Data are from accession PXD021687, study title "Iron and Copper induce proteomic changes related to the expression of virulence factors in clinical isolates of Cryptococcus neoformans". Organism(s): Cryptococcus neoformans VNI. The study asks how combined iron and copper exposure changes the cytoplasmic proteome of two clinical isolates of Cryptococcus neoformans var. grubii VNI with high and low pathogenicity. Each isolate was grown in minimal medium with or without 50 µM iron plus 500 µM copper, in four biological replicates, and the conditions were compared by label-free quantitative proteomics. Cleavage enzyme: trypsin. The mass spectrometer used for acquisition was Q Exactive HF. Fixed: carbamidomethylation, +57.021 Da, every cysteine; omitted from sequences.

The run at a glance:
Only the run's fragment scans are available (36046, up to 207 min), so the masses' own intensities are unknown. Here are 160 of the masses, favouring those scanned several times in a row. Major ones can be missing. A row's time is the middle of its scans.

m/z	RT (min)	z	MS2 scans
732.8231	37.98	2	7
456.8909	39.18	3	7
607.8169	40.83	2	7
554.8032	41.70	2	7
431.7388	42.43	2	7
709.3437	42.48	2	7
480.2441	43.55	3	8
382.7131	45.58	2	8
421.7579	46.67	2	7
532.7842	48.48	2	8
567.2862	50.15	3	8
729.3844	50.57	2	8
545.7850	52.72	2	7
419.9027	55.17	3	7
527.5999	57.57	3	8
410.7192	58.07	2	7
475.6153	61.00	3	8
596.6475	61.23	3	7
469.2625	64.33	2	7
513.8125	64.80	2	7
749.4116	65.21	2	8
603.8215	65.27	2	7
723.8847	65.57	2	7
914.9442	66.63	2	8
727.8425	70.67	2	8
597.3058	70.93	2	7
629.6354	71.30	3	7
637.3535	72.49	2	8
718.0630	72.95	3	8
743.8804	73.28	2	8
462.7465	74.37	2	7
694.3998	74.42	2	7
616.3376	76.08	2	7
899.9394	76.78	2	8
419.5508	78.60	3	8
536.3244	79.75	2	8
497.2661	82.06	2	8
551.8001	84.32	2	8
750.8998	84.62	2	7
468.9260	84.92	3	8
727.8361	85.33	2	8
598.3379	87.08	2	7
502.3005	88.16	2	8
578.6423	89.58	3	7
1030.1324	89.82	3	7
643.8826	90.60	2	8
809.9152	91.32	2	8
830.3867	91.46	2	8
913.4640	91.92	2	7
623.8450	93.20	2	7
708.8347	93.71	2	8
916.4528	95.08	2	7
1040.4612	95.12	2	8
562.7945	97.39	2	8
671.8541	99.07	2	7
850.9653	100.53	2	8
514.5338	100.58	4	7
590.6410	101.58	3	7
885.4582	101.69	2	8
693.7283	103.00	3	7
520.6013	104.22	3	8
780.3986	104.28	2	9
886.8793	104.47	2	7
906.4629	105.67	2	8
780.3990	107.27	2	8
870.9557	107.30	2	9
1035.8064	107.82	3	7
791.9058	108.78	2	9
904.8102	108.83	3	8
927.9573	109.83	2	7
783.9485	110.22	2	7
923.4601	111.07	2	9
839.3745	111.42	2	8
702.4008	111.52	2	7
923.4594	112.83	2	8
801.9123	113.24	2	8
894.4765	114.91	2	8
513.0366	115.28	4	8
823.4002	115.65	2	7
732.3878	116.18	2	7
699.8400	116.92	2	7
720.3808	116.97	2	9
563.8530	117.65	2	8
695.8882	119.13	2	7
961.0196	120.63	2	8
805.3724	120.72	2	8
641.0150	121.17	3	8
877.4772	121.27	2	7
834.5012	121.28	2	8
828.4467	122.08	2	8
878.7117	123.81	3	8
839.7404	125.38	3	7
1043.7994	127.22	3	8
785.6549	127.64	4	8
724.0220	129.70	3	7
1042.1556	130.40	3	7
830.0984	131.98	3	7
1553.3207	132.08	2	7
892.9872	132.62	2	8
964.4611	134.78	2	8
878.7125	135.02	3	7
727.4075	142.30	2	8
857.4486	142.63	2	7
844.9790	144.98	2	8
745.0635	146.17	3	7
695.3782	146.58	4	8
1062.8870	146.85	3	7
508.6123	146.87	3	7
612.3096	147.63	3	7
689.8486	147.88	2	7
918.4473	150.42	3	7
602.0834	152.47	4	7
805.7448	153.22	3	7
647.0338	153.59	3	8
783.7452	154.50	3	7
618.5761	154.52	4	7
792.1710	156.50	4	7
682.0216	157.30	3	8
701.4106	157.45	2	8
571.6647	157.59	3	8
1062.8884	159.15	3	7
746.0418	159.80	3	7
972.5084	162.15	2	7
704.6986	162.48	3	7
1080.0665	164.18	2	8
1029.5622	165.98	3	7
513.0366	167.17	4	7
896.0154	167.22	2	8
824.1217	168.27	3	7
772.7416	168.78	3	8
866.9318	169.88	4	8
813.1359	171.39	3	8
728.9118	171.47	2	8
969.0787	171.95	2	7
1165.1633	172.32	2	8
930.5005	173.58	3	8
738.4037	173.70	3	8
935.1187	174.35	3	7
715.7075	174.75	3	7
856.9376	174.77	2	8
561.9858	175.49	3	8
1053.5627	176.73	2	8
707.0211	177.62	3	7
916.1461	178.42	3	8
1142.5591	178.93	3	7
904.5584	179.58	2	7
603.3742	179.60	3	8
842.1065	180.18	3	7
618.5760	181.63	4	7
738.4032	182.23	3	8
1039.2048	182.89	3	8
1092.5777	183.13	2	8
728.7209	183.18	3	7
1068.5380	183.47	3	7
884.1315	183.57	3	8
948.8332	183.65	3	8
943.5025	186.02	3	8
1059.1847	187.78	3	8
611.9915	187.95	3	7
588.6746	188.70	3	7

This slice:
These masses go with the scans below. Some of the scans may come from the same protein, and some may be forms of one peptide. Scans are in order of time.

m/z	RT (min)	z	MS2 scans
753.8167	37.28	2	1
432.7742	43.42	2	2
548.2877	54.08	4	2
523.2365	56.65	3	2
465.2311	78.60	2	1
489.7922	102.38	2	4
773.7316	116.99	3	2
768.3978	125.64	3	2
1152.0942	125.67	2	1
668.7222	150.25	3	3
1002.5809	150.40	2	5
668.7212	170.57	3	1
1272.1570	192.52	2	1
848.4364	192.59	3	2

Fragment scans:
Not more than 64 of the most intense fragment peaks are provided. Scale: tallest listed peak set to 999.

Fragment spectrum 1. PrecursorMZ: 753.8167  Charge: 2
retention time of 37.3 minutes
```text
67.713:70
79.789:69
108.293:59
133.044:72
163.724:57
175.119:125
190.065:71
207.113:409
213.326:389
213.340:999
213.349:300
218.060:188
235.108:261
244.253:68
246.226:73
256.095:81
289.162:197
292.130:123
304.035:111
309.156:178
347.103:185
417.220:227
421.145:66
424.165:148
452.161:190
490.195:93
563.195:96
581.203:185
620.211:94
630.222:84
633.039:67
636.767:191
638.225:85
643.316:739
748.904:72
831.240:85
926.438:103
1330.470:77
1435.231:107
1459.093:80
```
Fragment assignments:
mz,ion
175.119,y1
289.162,y2
417.220,y3
643.316,y5
926.438,y8
636.767,y11 2+
235.108,b2
292.130,b3
452.161,b4
581.203,b5
638.225,b6
563.195,b5-H2O
620.211,b6-H2O
207.113,a2
424.165,a4
190.065,int GC-CO
218.060,int GC
347.103,int GCE
133.044,C(cam) immonium
Call: SFGCEGPEPEQNR [near certain]

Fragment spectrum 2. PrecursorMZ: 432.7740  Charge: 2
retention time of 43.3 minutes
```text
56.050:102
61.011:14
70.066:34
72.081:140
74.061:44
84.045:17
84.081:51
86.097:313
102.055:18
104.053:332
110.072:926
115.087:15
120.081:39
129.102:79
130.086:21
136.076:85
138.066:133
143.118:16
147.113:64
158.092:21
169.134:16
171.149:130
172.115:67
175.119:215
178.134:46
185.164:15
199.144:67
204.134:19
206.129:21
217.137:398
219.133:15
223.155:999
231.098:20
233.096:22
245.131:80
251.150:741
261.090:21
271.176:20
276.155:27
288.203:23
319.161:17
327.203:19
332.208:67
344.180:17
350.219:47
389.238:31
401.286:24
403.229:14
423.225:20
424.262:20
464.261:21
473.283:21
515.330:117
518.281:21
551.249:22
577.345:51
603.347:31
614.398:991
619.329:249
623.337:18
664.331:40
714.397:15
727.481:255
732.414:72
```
Fragment assignments:
mz,ion
175.119,y1
288.203,y2
401.286,y3
515.330,y4
614.398,y5
727.481,y6
251.150,b2
350.219,b3
464.261,b4
577.345,b5
158.092,y1-NH3
271.176,y2-NH3
332.208,b3-H2O
223.155,a2
424.262,p-NH3 2+
327.203,int IVN
72.081,V immonium
86.097,L/I immonium
110.072,H immonium
Call: HIVNLIR [near certain]

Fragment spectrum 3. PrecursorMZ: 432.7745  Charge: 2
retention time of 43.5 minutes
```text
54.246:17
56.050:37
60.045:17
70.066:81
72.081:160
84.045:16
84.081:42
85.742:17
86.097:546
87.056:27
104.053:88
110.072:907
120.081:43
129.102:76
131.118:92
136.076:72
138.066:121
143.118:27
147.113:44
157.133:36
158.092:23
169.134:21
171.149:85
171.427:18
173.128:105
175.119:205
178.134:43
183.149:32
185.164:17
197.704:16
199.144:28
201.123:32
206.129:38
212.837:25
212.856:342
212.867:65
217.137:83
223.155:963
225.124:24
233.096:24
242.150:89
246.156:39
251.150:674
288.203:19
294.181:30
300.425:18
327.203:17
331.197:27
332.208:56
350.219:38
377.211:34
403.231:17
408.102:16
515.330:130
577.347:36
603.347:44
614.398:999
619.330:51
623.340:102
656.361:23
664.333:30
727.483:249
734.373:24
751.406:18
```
The same precursor as scan 2 and at about the same time. Shared peaks include scan 2's b2, b3, b5, y1, y2, y4, y5 and y6.
Fragment assignments:
mz,ion
175.119,y1
288.203,y2
515.330,y4
614.398,y5
727.483,y6
251.150,b2
350.219,b3
577.347,b5
158.092,y1-NH3
332.208,b3-H2O
223.155,a2
327.203,int IVN
72.081,V immonium
86.097,L/I immonium
87.056,N immonium
110.072,H immonium
Call: HIVNLIR [near certain]

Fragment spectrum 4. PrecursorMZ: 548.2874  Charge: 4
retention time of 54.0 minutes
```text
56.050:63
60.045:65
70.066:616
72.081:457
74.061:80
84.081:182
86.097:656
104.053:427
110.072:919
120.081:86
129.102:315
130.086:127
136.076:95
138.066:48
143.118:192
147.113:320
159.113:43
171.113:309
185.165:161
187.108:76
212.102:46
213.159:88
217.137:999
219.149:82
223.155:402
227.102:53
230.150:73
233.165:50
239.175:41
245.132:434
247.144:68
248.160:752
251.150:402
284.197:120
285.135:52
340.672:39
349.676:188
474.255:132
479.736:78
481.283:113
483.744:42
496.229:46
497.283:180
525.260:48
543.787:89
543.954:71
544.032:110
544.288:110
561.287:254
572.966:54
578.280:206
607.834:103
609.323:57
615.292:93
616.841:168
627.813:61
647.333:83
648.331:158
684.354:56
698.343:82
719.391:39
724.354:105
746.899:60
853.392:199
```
Fragment assignments:
mz,ion
147.113,y1
74.061,y1 2+
248.160,y2
474.255,y4
561.287,y5
698.343,y6
349.676,y6 2+
479.736,y8 2+
615.292,y11 2+
647.333,y17 3+
251.150,b2
481.283,b8 2+
616.841,b11 2+
746.899,b13 2+
543.954,b14 3+
572.966,b15 3+
648.331,b17 3+
129.102,y1-H2O
130.086,y1-NH3
230.150,y2-H2O
340.672,y6-H2O 2+
607.834,b11-H2O 2+
223.155,a2
543.787,p-H2O 4+
544.032,p-NH3 4+
185.165,int IV-CO
213.159,int IV
227.102,int PE
60.045,S immonium
70.066,P immonium
72.081,V immonium
84.081,K-NH3 immonium
86.097,L/I immonium
110.072,H immonium
136.076,Y immonium
544.288,p-NH3 4+ M+1
Call: HIVNLIRDPSSPYHSPETK [very likely]

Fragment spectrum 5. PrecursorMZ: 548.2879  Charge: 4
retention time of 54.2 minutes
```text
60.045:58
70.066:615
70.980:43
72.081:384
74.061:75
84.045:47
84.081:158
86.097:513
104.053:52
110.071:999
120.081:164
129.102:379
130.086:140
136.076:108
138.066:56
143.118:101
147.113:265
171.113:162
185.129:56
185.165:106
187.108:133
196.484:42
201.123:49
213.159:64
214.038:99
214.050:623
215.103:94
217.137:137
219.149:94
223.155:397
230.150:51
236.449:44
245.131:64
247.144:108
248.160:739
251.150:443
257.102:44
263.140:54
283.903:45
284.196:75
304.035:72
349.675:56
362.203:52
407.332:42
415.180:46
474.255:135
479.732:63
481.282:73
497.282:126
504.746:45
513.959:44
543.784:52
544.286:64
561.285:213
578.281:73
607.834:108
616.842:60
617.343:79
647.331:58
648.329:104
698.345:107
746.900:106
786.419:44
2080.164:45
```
The same precursor as scan 4 and at about the same time. Recurring here: scan 4's y1 2+, y2, y4, y5, y6, y6 2+, y8 2+ and y17 3+.
Fragment assignments:
mz,ion
147.113,y1
74.061,y1 2+
248.160,y2
474.255,y4
561.285,y5
698.345,y6
349.675,y6 2+
479.732,y8 2+
647.331,y17 3+
251.150,b2
481.282,b8 2+
616.842,b11 2+
746.900,b13 2+
648.329,b17 3+
129.102,y1-H2O
130.086,y1-NH3
230.150,y2-H2O
607.834,b11-H2O 2+
223.155,a2
543.784,p-H2O 4+
185.165,int IV-CO
213.159,int IV
415.180,int SPET
60.045,S immonium
70.066,P immonium
72.081,V immonium
84.045,E-H2O immonium
84.081,K-NH3 immonium
86.097,L/I immonium
110.071,H immonium
136.076,Y immonium
617.343,b11 2+ M+1
Call: HIVNLIRDPSSPYHSPETK [very likely]

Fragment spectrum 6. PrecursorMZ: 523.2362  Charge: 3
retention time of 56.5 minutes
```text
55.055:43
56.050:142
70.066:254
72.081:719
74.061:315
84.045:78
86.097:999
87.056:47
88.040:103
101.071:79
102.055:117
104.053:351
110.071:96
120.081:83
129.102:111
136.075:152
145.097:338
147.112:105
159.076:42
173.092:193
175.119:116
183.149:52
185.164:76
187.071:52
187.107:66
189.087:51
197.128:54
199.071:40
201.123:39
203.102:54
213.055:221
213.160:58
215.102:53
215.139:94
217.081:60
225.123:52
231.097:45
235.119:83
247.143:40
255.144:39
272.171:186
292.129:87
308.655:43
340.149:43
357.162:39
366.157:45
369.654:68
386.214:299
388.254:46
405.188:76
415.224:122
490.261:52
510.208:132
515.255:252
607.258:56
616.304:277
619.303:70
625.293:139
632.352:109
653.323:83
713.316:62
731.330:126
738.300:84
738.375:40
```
Fragment assignments:
mz,ion
175.119,y1
272.171,y2
386.214,y3
515.255,y4
616.304,y5
308.655,y5 2+
731.330,y6
366.157,b3
738.300,b6
369.654,b6 2+
255.144,y2-NH3
713.316,y6-H2O
357.162,y6-H2O 2+
510.208,int HWAD
607.258,int PHWAD
70.066,P immonium
72.081,V immonium
74.061,T immonium
84.045,E-H2O immonium
87.056,N immonium
88.040,D immonium
102.055,E immonium
104.053,M immonium
110.071,H immonium
Call: MPHWADVDTENPR [near certain]

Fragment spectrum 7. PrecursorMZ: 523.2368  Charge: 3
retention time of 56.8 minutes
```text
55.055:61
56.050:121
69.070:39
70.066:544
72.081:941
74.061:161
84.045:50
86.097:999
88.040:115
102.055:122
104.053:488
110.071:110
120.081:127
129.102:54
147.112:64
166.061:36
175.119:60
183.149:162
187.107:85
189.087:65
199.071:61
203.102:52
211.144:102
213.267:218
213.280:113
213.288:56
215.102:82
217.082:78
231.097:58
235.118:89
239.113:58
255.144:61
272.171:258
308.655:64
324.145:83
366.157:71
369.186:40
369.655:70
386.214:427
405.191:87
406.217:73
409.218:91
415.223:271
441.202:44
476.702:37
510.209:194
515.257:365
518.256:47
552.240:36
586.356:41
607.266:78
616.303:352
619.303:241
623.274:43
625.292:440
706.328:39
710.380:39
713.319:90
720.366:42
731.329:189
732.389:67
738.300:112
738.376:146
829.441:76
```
Same precursor as scan 6 and at about the same time. The peaks in common include scan 6's b6 2+, y1, y2, y3, y4, y5, y5 2+ and y6.
Fragment assignments:
mz,ion
175.119,y1
272.171,y2
386.214,y3
515.257,y4
616.303,y5
308.655,y5 2+
731.329,y6
366.157,b3
552.240,b4
623.274,b5
738.300,b6
369.655,b6 2+
476.702,b8 2+
255.144,y2-NH3
369.186,y3-NH3
713.319,y6-H2O
187.107,int DV-CO
189.087,int DT-CO
199.071,int DT-H2O
203.102,int TE-CO
215.102,int DV
217.082,int DT
231.097,int TE
235.118,int PH
324.145,int HW
510.209,int HWAD
706.328,int PHWADV
70.066,P immonium
72.081,V immonium
74.061,T immonium
84.045,E-H2O immonium
88.040,D immonium
102.055,E immonium
104.053,M immonium
110.071,H immonium
Call: MPHWADVDTENPR [near certain]

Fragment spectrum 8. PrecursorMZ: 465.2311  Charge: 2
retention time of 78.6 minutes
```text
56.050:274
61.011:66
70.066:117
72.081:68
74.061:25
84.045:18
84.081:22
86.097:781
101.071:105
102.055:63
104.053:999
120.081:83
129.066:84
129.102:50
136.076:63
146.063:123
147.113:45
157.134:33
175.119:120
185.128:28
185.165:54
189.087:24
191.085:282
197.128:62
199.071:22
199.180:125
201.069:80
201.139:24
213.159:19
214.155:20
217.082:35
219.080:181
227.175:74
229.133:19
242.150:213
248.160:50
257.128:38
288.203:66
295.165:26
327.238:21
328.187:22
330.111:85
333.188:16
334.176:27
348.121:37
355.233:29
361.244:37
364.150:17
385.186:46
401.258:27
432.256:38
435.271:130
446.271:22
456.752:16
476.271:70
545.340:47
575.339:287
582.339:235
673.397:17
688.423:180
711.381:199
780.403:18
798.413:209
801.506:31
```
Fragment assignments:
mz,ion
175.119,y1
288.203,y2
435.271,y3
582.339,y4
711.381,y5
798.413,y6
219.080,b2
348.121,b3
780.403,y6-H2O
201.069,b2-H2O
330.111,b3-H2O
191.085,a2
189.087,int SE-CO
199.071,int SE-H2O
217.082,int SE
364.150,int SEF
84.045,E-H2O immonium
86.097,L/I immonium
102.055,E immonium
104.053,M immonium
120.081,F immonium
Call: MSEFFLR [near certain]
Another precursor seems to contribute: GALLVDLTK, 2+, precursor 465.29. Ions: b2 129.066, y1 147.113, b3 242.150, y2 248.160, b4 355.233, y3 361.244, y4 476.271, y5 575.339, y6 688.423, y7 801.506

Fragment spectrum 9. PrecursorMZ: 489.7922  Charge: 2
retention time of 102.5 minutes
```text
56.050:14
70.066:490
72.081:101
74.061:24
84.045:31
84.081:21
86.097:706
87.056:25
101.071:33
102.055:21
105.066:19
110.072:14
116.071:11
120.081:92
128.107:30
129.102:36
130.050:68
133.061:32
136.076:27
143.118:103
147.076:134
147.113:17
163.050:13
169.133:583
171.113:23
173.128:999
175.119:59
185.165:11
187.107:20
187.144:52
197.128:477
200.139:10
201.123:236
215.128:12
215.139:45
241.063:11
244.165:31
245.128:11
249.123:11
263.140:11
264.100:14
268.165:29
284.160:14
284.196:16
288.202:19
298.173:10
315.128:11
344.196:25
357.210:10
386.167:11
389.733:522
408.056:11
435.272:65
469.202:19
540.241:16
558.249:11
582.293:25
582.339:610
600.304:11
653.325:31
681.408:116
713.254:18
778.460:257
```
Fragment assignments: no ion series assigned
Call: unidentified

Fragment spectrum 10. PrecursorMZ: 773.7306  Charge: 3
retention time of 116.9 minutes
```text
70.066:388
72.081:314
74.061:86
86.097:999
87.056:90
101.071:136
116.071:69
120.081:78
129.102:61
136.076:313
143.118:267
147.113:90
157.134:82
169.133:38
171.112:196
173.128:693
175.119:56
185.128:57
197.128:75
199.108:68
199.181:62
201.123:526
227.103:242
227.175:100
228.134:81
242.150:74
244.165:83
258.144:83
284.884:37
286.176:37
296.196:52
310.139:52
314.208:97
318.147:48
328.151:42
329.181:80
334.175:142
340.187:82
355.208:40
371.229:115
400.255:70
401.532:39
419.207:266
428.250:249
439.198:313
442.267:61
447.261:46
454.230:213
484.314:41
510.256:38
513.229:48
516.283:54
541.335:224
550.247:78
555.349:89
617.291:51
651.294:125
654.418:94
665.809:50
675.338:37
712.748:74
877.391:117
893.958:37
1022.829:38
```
Fragment assignments:
mz,ion
175.119,y1
419.207,y3
550.247,y4
651.294,y5
877.391,y7
439.198,y7 2+
665.809,y11 2+
171.112,b2
258.144,b3
428.250,b5
541.335,b6
654.418,b7
355.208,y3-CH4SO
143.118,a2
400.255,a5
157.134,int LA-CO
185.128,int LA
199.108,int PE-CO
199.181,int LI-CO
227.103,int PE
227.175,int LI
228.134,int LN
286.176,int LAT
310.139,int PET-H2O
328.151,int PET
340.187,int PEL
371.229,int SGLI
454.230,int PELN
70.066,P immonium
72.081,V immonium
74.061,T immonium
86.097,L/I immonium
87.056,N immonium
136.076,Y immonium
Call: AVSGLILATYPELNPETMPM[Oxidation]R [near certain]

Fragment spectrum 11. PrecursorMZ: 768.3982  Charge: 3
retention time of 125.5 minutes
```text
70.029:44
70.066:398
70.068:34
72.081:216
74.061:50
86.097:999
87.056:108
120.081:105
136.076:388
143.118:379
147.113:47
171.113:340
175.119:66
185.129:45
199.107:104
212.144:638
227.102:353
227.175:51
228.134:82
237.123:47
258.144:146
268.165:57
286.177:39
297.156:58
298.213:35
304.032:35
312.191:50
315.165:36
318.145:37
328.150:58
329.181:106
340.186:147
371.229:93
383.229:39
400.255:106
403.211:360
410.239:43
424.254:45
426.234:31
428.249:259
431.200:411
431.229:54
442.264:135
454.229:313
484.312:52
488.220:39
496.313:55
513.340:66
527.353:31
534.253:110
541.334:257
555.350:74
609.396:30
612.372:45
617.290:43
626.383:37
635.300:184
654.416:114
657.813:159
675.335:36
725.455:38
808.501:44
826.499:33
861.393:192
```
Against scan 10, this peptide measures about 16.00 Da lighter. Recurring here: that scan's b2, b3, b5, b6, b7 and y1. Moved by the same mass, divided by the ion's charge: that scan's y3 to 403.211, y4 to 534.253, y5 to 635.300, y7 to 861.393, y7 2+ to 431.200.
Fragment assignments:
mz,ion
175.119,y1
403.211,y3
534.253,y4
635.300,y5
861.393,y7
431.200,y7 2+
488.220,y8 2+
657.813,y11 2+
171.113,b2
258.144,b3
315.165,b4
428.249,b5
541.334,b6
654.416,b7
725.455,b8
826.499,b9
617.290,y5-H2O
297.156,b4-H2O
410.239,b5-H2O
143.118,a2
400.255,a5
513.340,a6
185.129,int LA
199.107,int PE-CO
227.102,int PE
227.175,int LI
228.134,int LN
268.165,int LAT-H2O
286.177,int LAT
298.213,int ILA
328.150,int PET
340.186,int PEL
371.229,int SGLI
454.229,int PELN
70.066,P immonium
72.081,V immonium
74.061,T immonium
86.097,L/I immonium
87.056,N immonium
136.076,Y immonium
Call: AVSGLILATYPELNPETMPMR [near certain]

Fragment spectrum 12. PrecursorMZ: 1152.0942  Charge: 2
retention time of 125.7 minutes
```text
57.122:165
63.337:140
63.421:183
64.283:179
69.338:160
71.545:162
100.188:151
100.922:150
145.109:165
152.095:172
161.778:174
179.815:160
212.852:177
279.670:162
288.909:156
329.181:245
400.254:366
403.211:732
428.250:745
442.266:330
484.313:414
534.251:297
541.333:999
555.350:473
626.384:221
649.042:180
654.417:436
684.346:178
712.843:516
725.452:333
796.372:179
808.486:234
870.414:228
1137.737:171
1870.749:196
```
Same neutral mass as scan 11, at another charge and at about the same time. Shared peaks include scan 11's b5, b6, b7, b8, y3 and y4.
Fragment assignments:
mz,ion
403.211,y3
534.251,y4
428.250,b5
541.333,b6
654.417,b7
725.452,b8
808.486,b9-H2O
400.254,a5
Call: AVSGLILATYPELNPETMPMR [very likely]

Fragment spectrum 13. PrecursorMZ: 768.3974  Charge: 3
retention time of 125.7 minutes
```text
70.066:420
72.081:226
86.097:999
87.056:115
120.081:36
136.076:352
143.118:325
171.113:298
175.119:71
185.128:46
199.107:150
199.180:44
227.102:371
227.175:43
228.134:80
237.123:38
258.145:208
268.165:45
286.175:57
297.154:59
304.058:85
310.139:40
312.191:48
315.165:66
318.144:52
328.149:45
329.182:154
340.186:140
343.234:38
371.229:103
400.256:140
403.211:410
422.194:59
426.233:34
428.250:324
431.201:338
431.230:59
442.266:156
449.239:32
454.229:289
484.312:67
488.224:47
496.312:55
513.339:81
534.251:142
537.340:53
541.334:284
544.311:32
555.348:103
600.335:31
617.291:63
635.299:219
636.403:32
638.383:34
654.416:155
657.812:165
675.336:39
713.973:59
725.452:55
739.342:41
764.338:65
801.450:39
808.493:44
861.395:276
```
The same precursor as scan 11 and at about the same time. The peaks in common include that scan's y1, y3, y4, y5, y7, y7 2+, y8 2+ and y11 2+.
Fragment assignments:
mz,ion
175.119,y1
403.211,y3
534.251,y4
635.299,y5
764.338,y6
861.395,y7
431.201,y7 2+
488.224,y8 2+
657.812,y11 2+
739.342,y12 2+
171.113,b2
258.145,b3
315.165,b4
428.250,b5
541.334,b6
654.416,b7
725.452,b8
617.291,y5-H2O
422.194,y7-H2O 2+
297.154,b4-H2O
636.403,b7-H2O
808.493,b9-H2O
143.118,a2
400.256,a5
513.339,a6
185.128,int LA
199.107,int PE-CO
199.180,int LI-CO
227.102,int PE
227.175,int LI
228.134,int LN
268.165,int LAT-H2O
286.175,int LAT
310.139,int PET-H2O
328.149,int PET
340.186,int PEL
371.229,int SGLI
449.239,int LATY
454.229,int PELN
70.066,P immonium
72.081,V immonium
86.097,L/I immonium
87.056,N immonium
136.076,Y immonium
Call: AVSGLILATYPELNPETMPMR [near certain]

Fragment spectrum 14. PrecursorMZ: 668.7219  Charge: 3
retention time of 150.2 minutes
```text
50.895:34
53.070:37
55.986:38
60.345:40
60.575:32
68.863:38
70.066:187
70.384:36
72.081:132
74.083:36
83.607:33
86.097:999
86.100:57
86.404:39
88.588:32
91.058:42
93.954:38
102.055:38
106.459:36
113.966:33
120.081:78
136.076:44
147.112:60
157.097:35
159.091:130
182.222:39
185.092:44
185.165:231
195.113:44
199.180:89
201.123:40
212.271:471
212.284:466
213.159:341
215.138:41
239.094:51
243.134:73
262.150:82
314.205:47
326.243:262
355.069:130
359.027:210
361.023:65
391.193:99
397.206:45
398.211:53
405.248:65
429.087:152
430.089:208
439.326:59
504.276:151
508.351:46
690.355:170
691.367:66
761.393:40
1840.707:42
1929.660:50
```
Fragment assignments:
mz,ion
262.150,y2
391.193,y3
504.276,y4
690.355,y5
761.393,y6
213.159,b2
326.243,b3
439.326,b4
508.351,b5-H2O
185.165,a2
157.097,int SP-CO
185.092,int SP
195.113,int PP
201.123,int IS
215.138,int IE-CO
243.134,int IE
314.205,int LIS
405.248,int PPPI
70.066,P immonium
72.081,V immonium
86.097,L/I immonium
102.055,E immonium
159.091,W immonium
Call: IVLISPPPIIEAAWIESR [near certain]

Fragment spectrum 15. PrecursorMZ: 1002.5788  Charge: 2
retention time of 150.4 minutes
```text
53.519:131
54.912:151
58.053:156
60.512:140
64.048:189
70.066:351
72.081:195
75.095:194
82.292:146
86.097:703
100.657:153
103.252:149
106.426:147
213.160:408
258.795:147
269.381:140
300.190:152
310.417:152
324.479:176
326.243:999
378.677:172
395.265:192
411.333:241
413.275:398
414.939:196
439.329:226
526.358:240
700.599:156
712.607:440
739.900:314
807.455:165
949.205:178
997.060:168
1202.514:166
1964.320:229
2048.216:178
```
Same neutral mass as scan 14, in a different charge state and at about the same time. Recurring here: that scan's b2, b3 and b4.
Fragment assignments:
mz,ion
739.900,y13 2+
213.160,b2
326.243,b3
439.329,b4
526.358,b5
411.333,a4
413.275,int VLIS
70.066,P immonium
72.081,V immonium
86.097,L/I immonium
Call: IVLISPPPIIEAAWIESR [toss-up]

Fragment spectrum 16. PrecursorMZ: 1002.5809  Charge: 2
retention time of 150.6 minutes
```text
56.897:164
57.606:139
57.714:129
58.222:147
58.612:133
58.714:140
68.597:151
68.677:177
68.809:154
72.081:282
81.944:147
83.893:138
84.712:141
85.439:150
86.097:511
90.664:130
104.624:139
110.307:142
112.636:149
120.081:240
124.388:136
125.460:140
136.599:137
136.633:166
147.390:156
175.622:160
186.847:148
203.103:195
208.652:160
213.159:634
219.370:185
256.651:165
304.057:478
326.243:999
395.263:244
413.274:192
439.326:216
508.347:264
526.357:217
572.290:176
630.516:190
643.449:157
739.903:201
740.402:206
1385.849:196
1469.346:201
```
The same neutral mass as scan 14, in a different charge state and at about the same time. Recurring here: scan 14's b2, b3 and b4.
Fragment assignments:
mz,ion
739.903,y13 2+
213.159,b2
326.243,b3
439.326,b4
526.357,b5
508.347,b5-H2O
413.274,int VLIS
72.081,V immonium
86.097,L/I immonium
740.402,y13 2+ M+1
Call: IVLISPPPIIEAAWIESR [toss-up]

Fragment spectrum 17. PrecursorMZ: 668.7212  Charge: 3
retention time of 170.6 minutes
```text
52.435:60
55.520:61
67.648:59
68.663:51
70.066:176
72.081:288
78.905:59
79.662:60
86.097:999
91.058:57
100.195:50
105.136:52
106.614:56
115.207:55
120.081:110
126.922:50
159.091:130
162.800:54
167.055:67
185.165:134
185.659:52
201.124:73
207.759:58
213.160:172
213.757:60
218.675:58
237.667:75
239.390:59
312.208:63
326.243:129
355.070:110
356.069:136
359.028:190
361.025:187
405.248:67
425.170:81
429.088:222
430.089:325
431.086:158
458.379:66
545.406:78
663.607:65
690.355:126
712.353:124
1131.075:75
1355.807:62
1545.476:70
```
The same precursor as scan 14, but 20 min later. Recurring here: scan 14's b2, b3 and y5.
Fragment assignments:
mz,ion
690.355,y5
213.160,b2
326.243,b3
185.165,a2
405.248,int PPPI
70.066,P immonium
72.081,V immonium
86.097,L/I immonium
159.091,W immonium
Call: IVLISPPPIIEAAWIESR [toss-up]

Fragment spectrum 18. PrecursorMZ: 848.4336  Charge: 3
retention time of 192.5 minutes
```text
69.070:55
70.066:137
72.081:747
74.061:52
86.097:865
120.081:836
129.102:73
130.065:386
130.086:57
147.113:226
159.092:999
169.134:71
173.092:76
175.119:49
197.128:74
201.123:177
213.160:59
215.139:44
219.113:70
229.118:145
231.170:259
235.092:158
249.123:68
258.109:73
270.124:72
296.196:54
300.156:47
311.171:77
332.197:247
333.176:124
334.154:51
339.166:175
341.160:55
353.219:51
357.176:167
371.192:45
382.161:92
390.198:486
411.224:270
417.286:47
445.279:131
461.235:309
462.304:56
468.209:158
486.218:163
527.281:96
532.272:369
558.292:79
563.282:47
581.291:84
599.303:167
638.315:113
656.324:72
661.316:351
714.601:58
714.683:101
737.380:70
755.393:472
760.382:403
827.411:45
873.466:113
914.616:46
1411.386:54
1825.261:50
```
Fragment assignments:
mz,ion
147.113,y1
74.061,y1 2+
333.176,y3
390.198,y4
461.235,y5
532.272,y6
661.316,y7
760.382,y8
873.466,y9
229.118,b2
357.176,b4
486.218,b5
599.303,b6
656.324,b7
755.393,b8
129.102,y1-H2O
130.086,y1-NH3
339.166,b4-H2O
468.209,b5-H2O
581.291,b6-H2O
638.315,b7-H2O
737.380,b8-H2O
201.123,a2
169.134,int VP-CO
173.092,int TA
197.128,int VP
213.160,int IV
258.109,int GAE
296.196,int VPV
300.156,int ELG
334.154,int FW
353.219,int GVPV
371.192,int GAEL
411.224,int PVVD
558.292,int PVVDF
70.066,P immonium
72.081,V immonium
86.097,L/I immonium
120.081,F immonium
159.092,W immonium
Call: EVGAELGVPVVDFWTAIVEAAGGEK [very likely]

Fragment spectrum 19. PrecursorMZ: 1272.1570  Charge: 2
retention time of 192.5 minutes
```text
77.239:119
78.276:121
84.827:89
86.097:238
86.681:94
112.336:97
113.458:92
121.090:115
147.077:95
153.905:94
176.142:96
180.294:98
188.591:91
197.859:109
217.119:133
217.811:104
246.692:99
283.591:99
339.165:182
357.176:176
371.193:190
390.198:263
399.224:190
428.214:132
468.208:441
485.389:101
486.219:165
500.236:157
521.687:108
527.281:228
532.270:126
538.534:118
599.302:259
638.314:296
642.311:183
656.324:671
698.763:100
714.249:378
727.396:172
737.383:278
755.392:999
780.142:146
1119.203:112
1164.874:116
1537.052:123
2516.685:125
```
Same neutral mass as scan 18, at another charge and at about the same time. Shared peaks include that scan's b4, b5, b6, b7, b8, y4 and y6.
Fragment assignments:
mz,ion
390.198,y4
532.270,y6
357.176,b4
486.219,b5
599.302,b6
656.324,b7
755.392,b8
339.165,b4-H2O
468.208,b5-H2O
638.314,b7-H2O
737.383,b8-H2O
727.396,a8
371.193,int GAEL
399.224,int ELGV
86.097,L/I immonium
Call: EVGAELGVPVVDFWTAIVEAAGGEK [very likely]

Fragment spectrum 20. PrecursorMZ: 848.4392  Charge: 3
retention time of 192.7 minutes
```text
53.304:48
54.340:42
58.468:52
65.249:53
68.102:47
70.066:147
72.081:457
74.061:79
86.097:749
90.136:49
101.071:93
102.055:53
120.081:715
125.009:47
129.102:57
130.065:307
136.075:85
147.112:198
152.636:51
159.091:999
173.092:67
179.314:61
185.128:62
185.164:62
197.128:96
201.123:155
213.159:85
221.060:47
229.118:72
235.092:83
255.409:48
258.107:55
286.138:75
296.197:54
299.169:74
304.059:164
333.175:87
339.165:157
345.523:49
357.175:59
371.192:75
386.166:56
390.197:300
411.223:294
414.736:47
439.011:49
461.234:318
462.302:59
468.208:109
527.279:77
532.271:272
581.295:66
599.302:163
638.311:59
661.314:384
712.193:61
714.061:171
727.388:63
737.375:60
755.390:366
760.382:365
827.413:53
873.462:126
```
Same neutral mass as scan 19, in a different charge state and at about the same time. Shared peaks include that scan's b4, b6, b8, y4 and y6.
Fragment assignments:
mz,ion
147.112,y1
74.061,y1 2+
333.175,y3
390.197,y4
461.234,y5
532.271,y6
661.314,y7
760.382,y8
873.462,y9
229.118,b2
286.138,b3
357.175,b4
599.302,b6
755.390,b8
129.102,y1-H2O
339.165,b4-H2O
468.208,b5-H2O
581.295,b6-H2O
638.311,b7-H2O
737.375,b8-H2O
102.055,a1
201.123,a2
173.092,int TA
185.128,int AI
185.164,int IV-CO
197.128,int VP
213.159,int IV
258.107,int GAE
296.197,int VPV
371.192,int GAEL
411.223,int PVVD
70.066,P immonium
72.081,V immonium
86.097,L/I immonium
120.081,F immonium
159.091,W immonium
Call: EVGAELGVPVVDFWTAIVEAAGGEK [near certain]

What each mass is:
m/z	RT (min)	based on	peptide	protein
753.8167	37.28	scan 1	SFGCEGPEPEQNR	GDSL Lipase/Acylhydrolase (J9W1R8)
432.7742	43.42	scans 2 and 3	HIVNLIR	GDSL Lipase/Acylhydrolase (J9W1R8)
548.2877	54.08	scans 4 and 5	HIVNLIRDPSSPYHSPETK	GDSL Lipase/Acylhydrolase (J9W1R8)
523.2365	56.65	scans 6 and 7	MPHWADVDTENPR	GDSL Lipase/Acylhydrolase (J9W1R8)
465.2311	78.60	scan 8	MSEFFLR	GDSL Lipase/Acylhydrolase (J9W1R8)
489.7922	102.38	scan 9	unknown	-
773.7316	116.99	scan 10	AVSGLILATYPELNPETMPM[Oxidation]R	GDSL Lipase/Acylhydrolase (J9W1R8)
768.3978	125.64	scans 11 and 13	AVSGLILATYPELNPETMPMR	GDSL Lipase/Acylhydrolase (J9W1R8)
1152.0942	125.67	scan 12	AVSGLILATYPELNPETMPMR	GDSL Lipase/Acylhydrolase (J9W1R8)
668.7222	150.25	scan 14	IVLISPPPIIEAAWIESR	GDSL Lipase/Acylhydrolase (J9W1R8)
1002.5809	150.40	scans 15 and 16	IVLISPPPIIEAAWIESR (uncertain)	GDSL Lipase/Acylhydrolase (J9W1R8), if the peptide is right
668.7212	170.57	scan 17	IVLISPPPIIEAAWIESR (uncertain)	GDSL Lipase/Acylhydrolase (J9W1R8), if the peptide is right
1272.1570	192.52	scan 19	EVGAELGVPVVDFWTAIVEAAGGEK	GDSL Lipase/Acylhydrolase (J9W1R8)
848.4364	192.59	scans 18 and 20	EVGAELGVPVVDFWTAIVEAAGGEK	GDSL Lipase/Acylhydrolase (J9W1R8)

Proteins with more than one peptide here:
- Scans 1, 2, 3, 4, 5, 6, 7, 8, 10, 11, 12, 13, 14, 18, 19 and 20: 8 peptides of GDSL Lipase/Acylhydrolase (CNAG_05504, J9W1R8). These scans cover residues 30-36, 107-143, 149-161, 175-199 and 224-257 of its 272 residues. Scans 15, 16 and 17 may belong here too.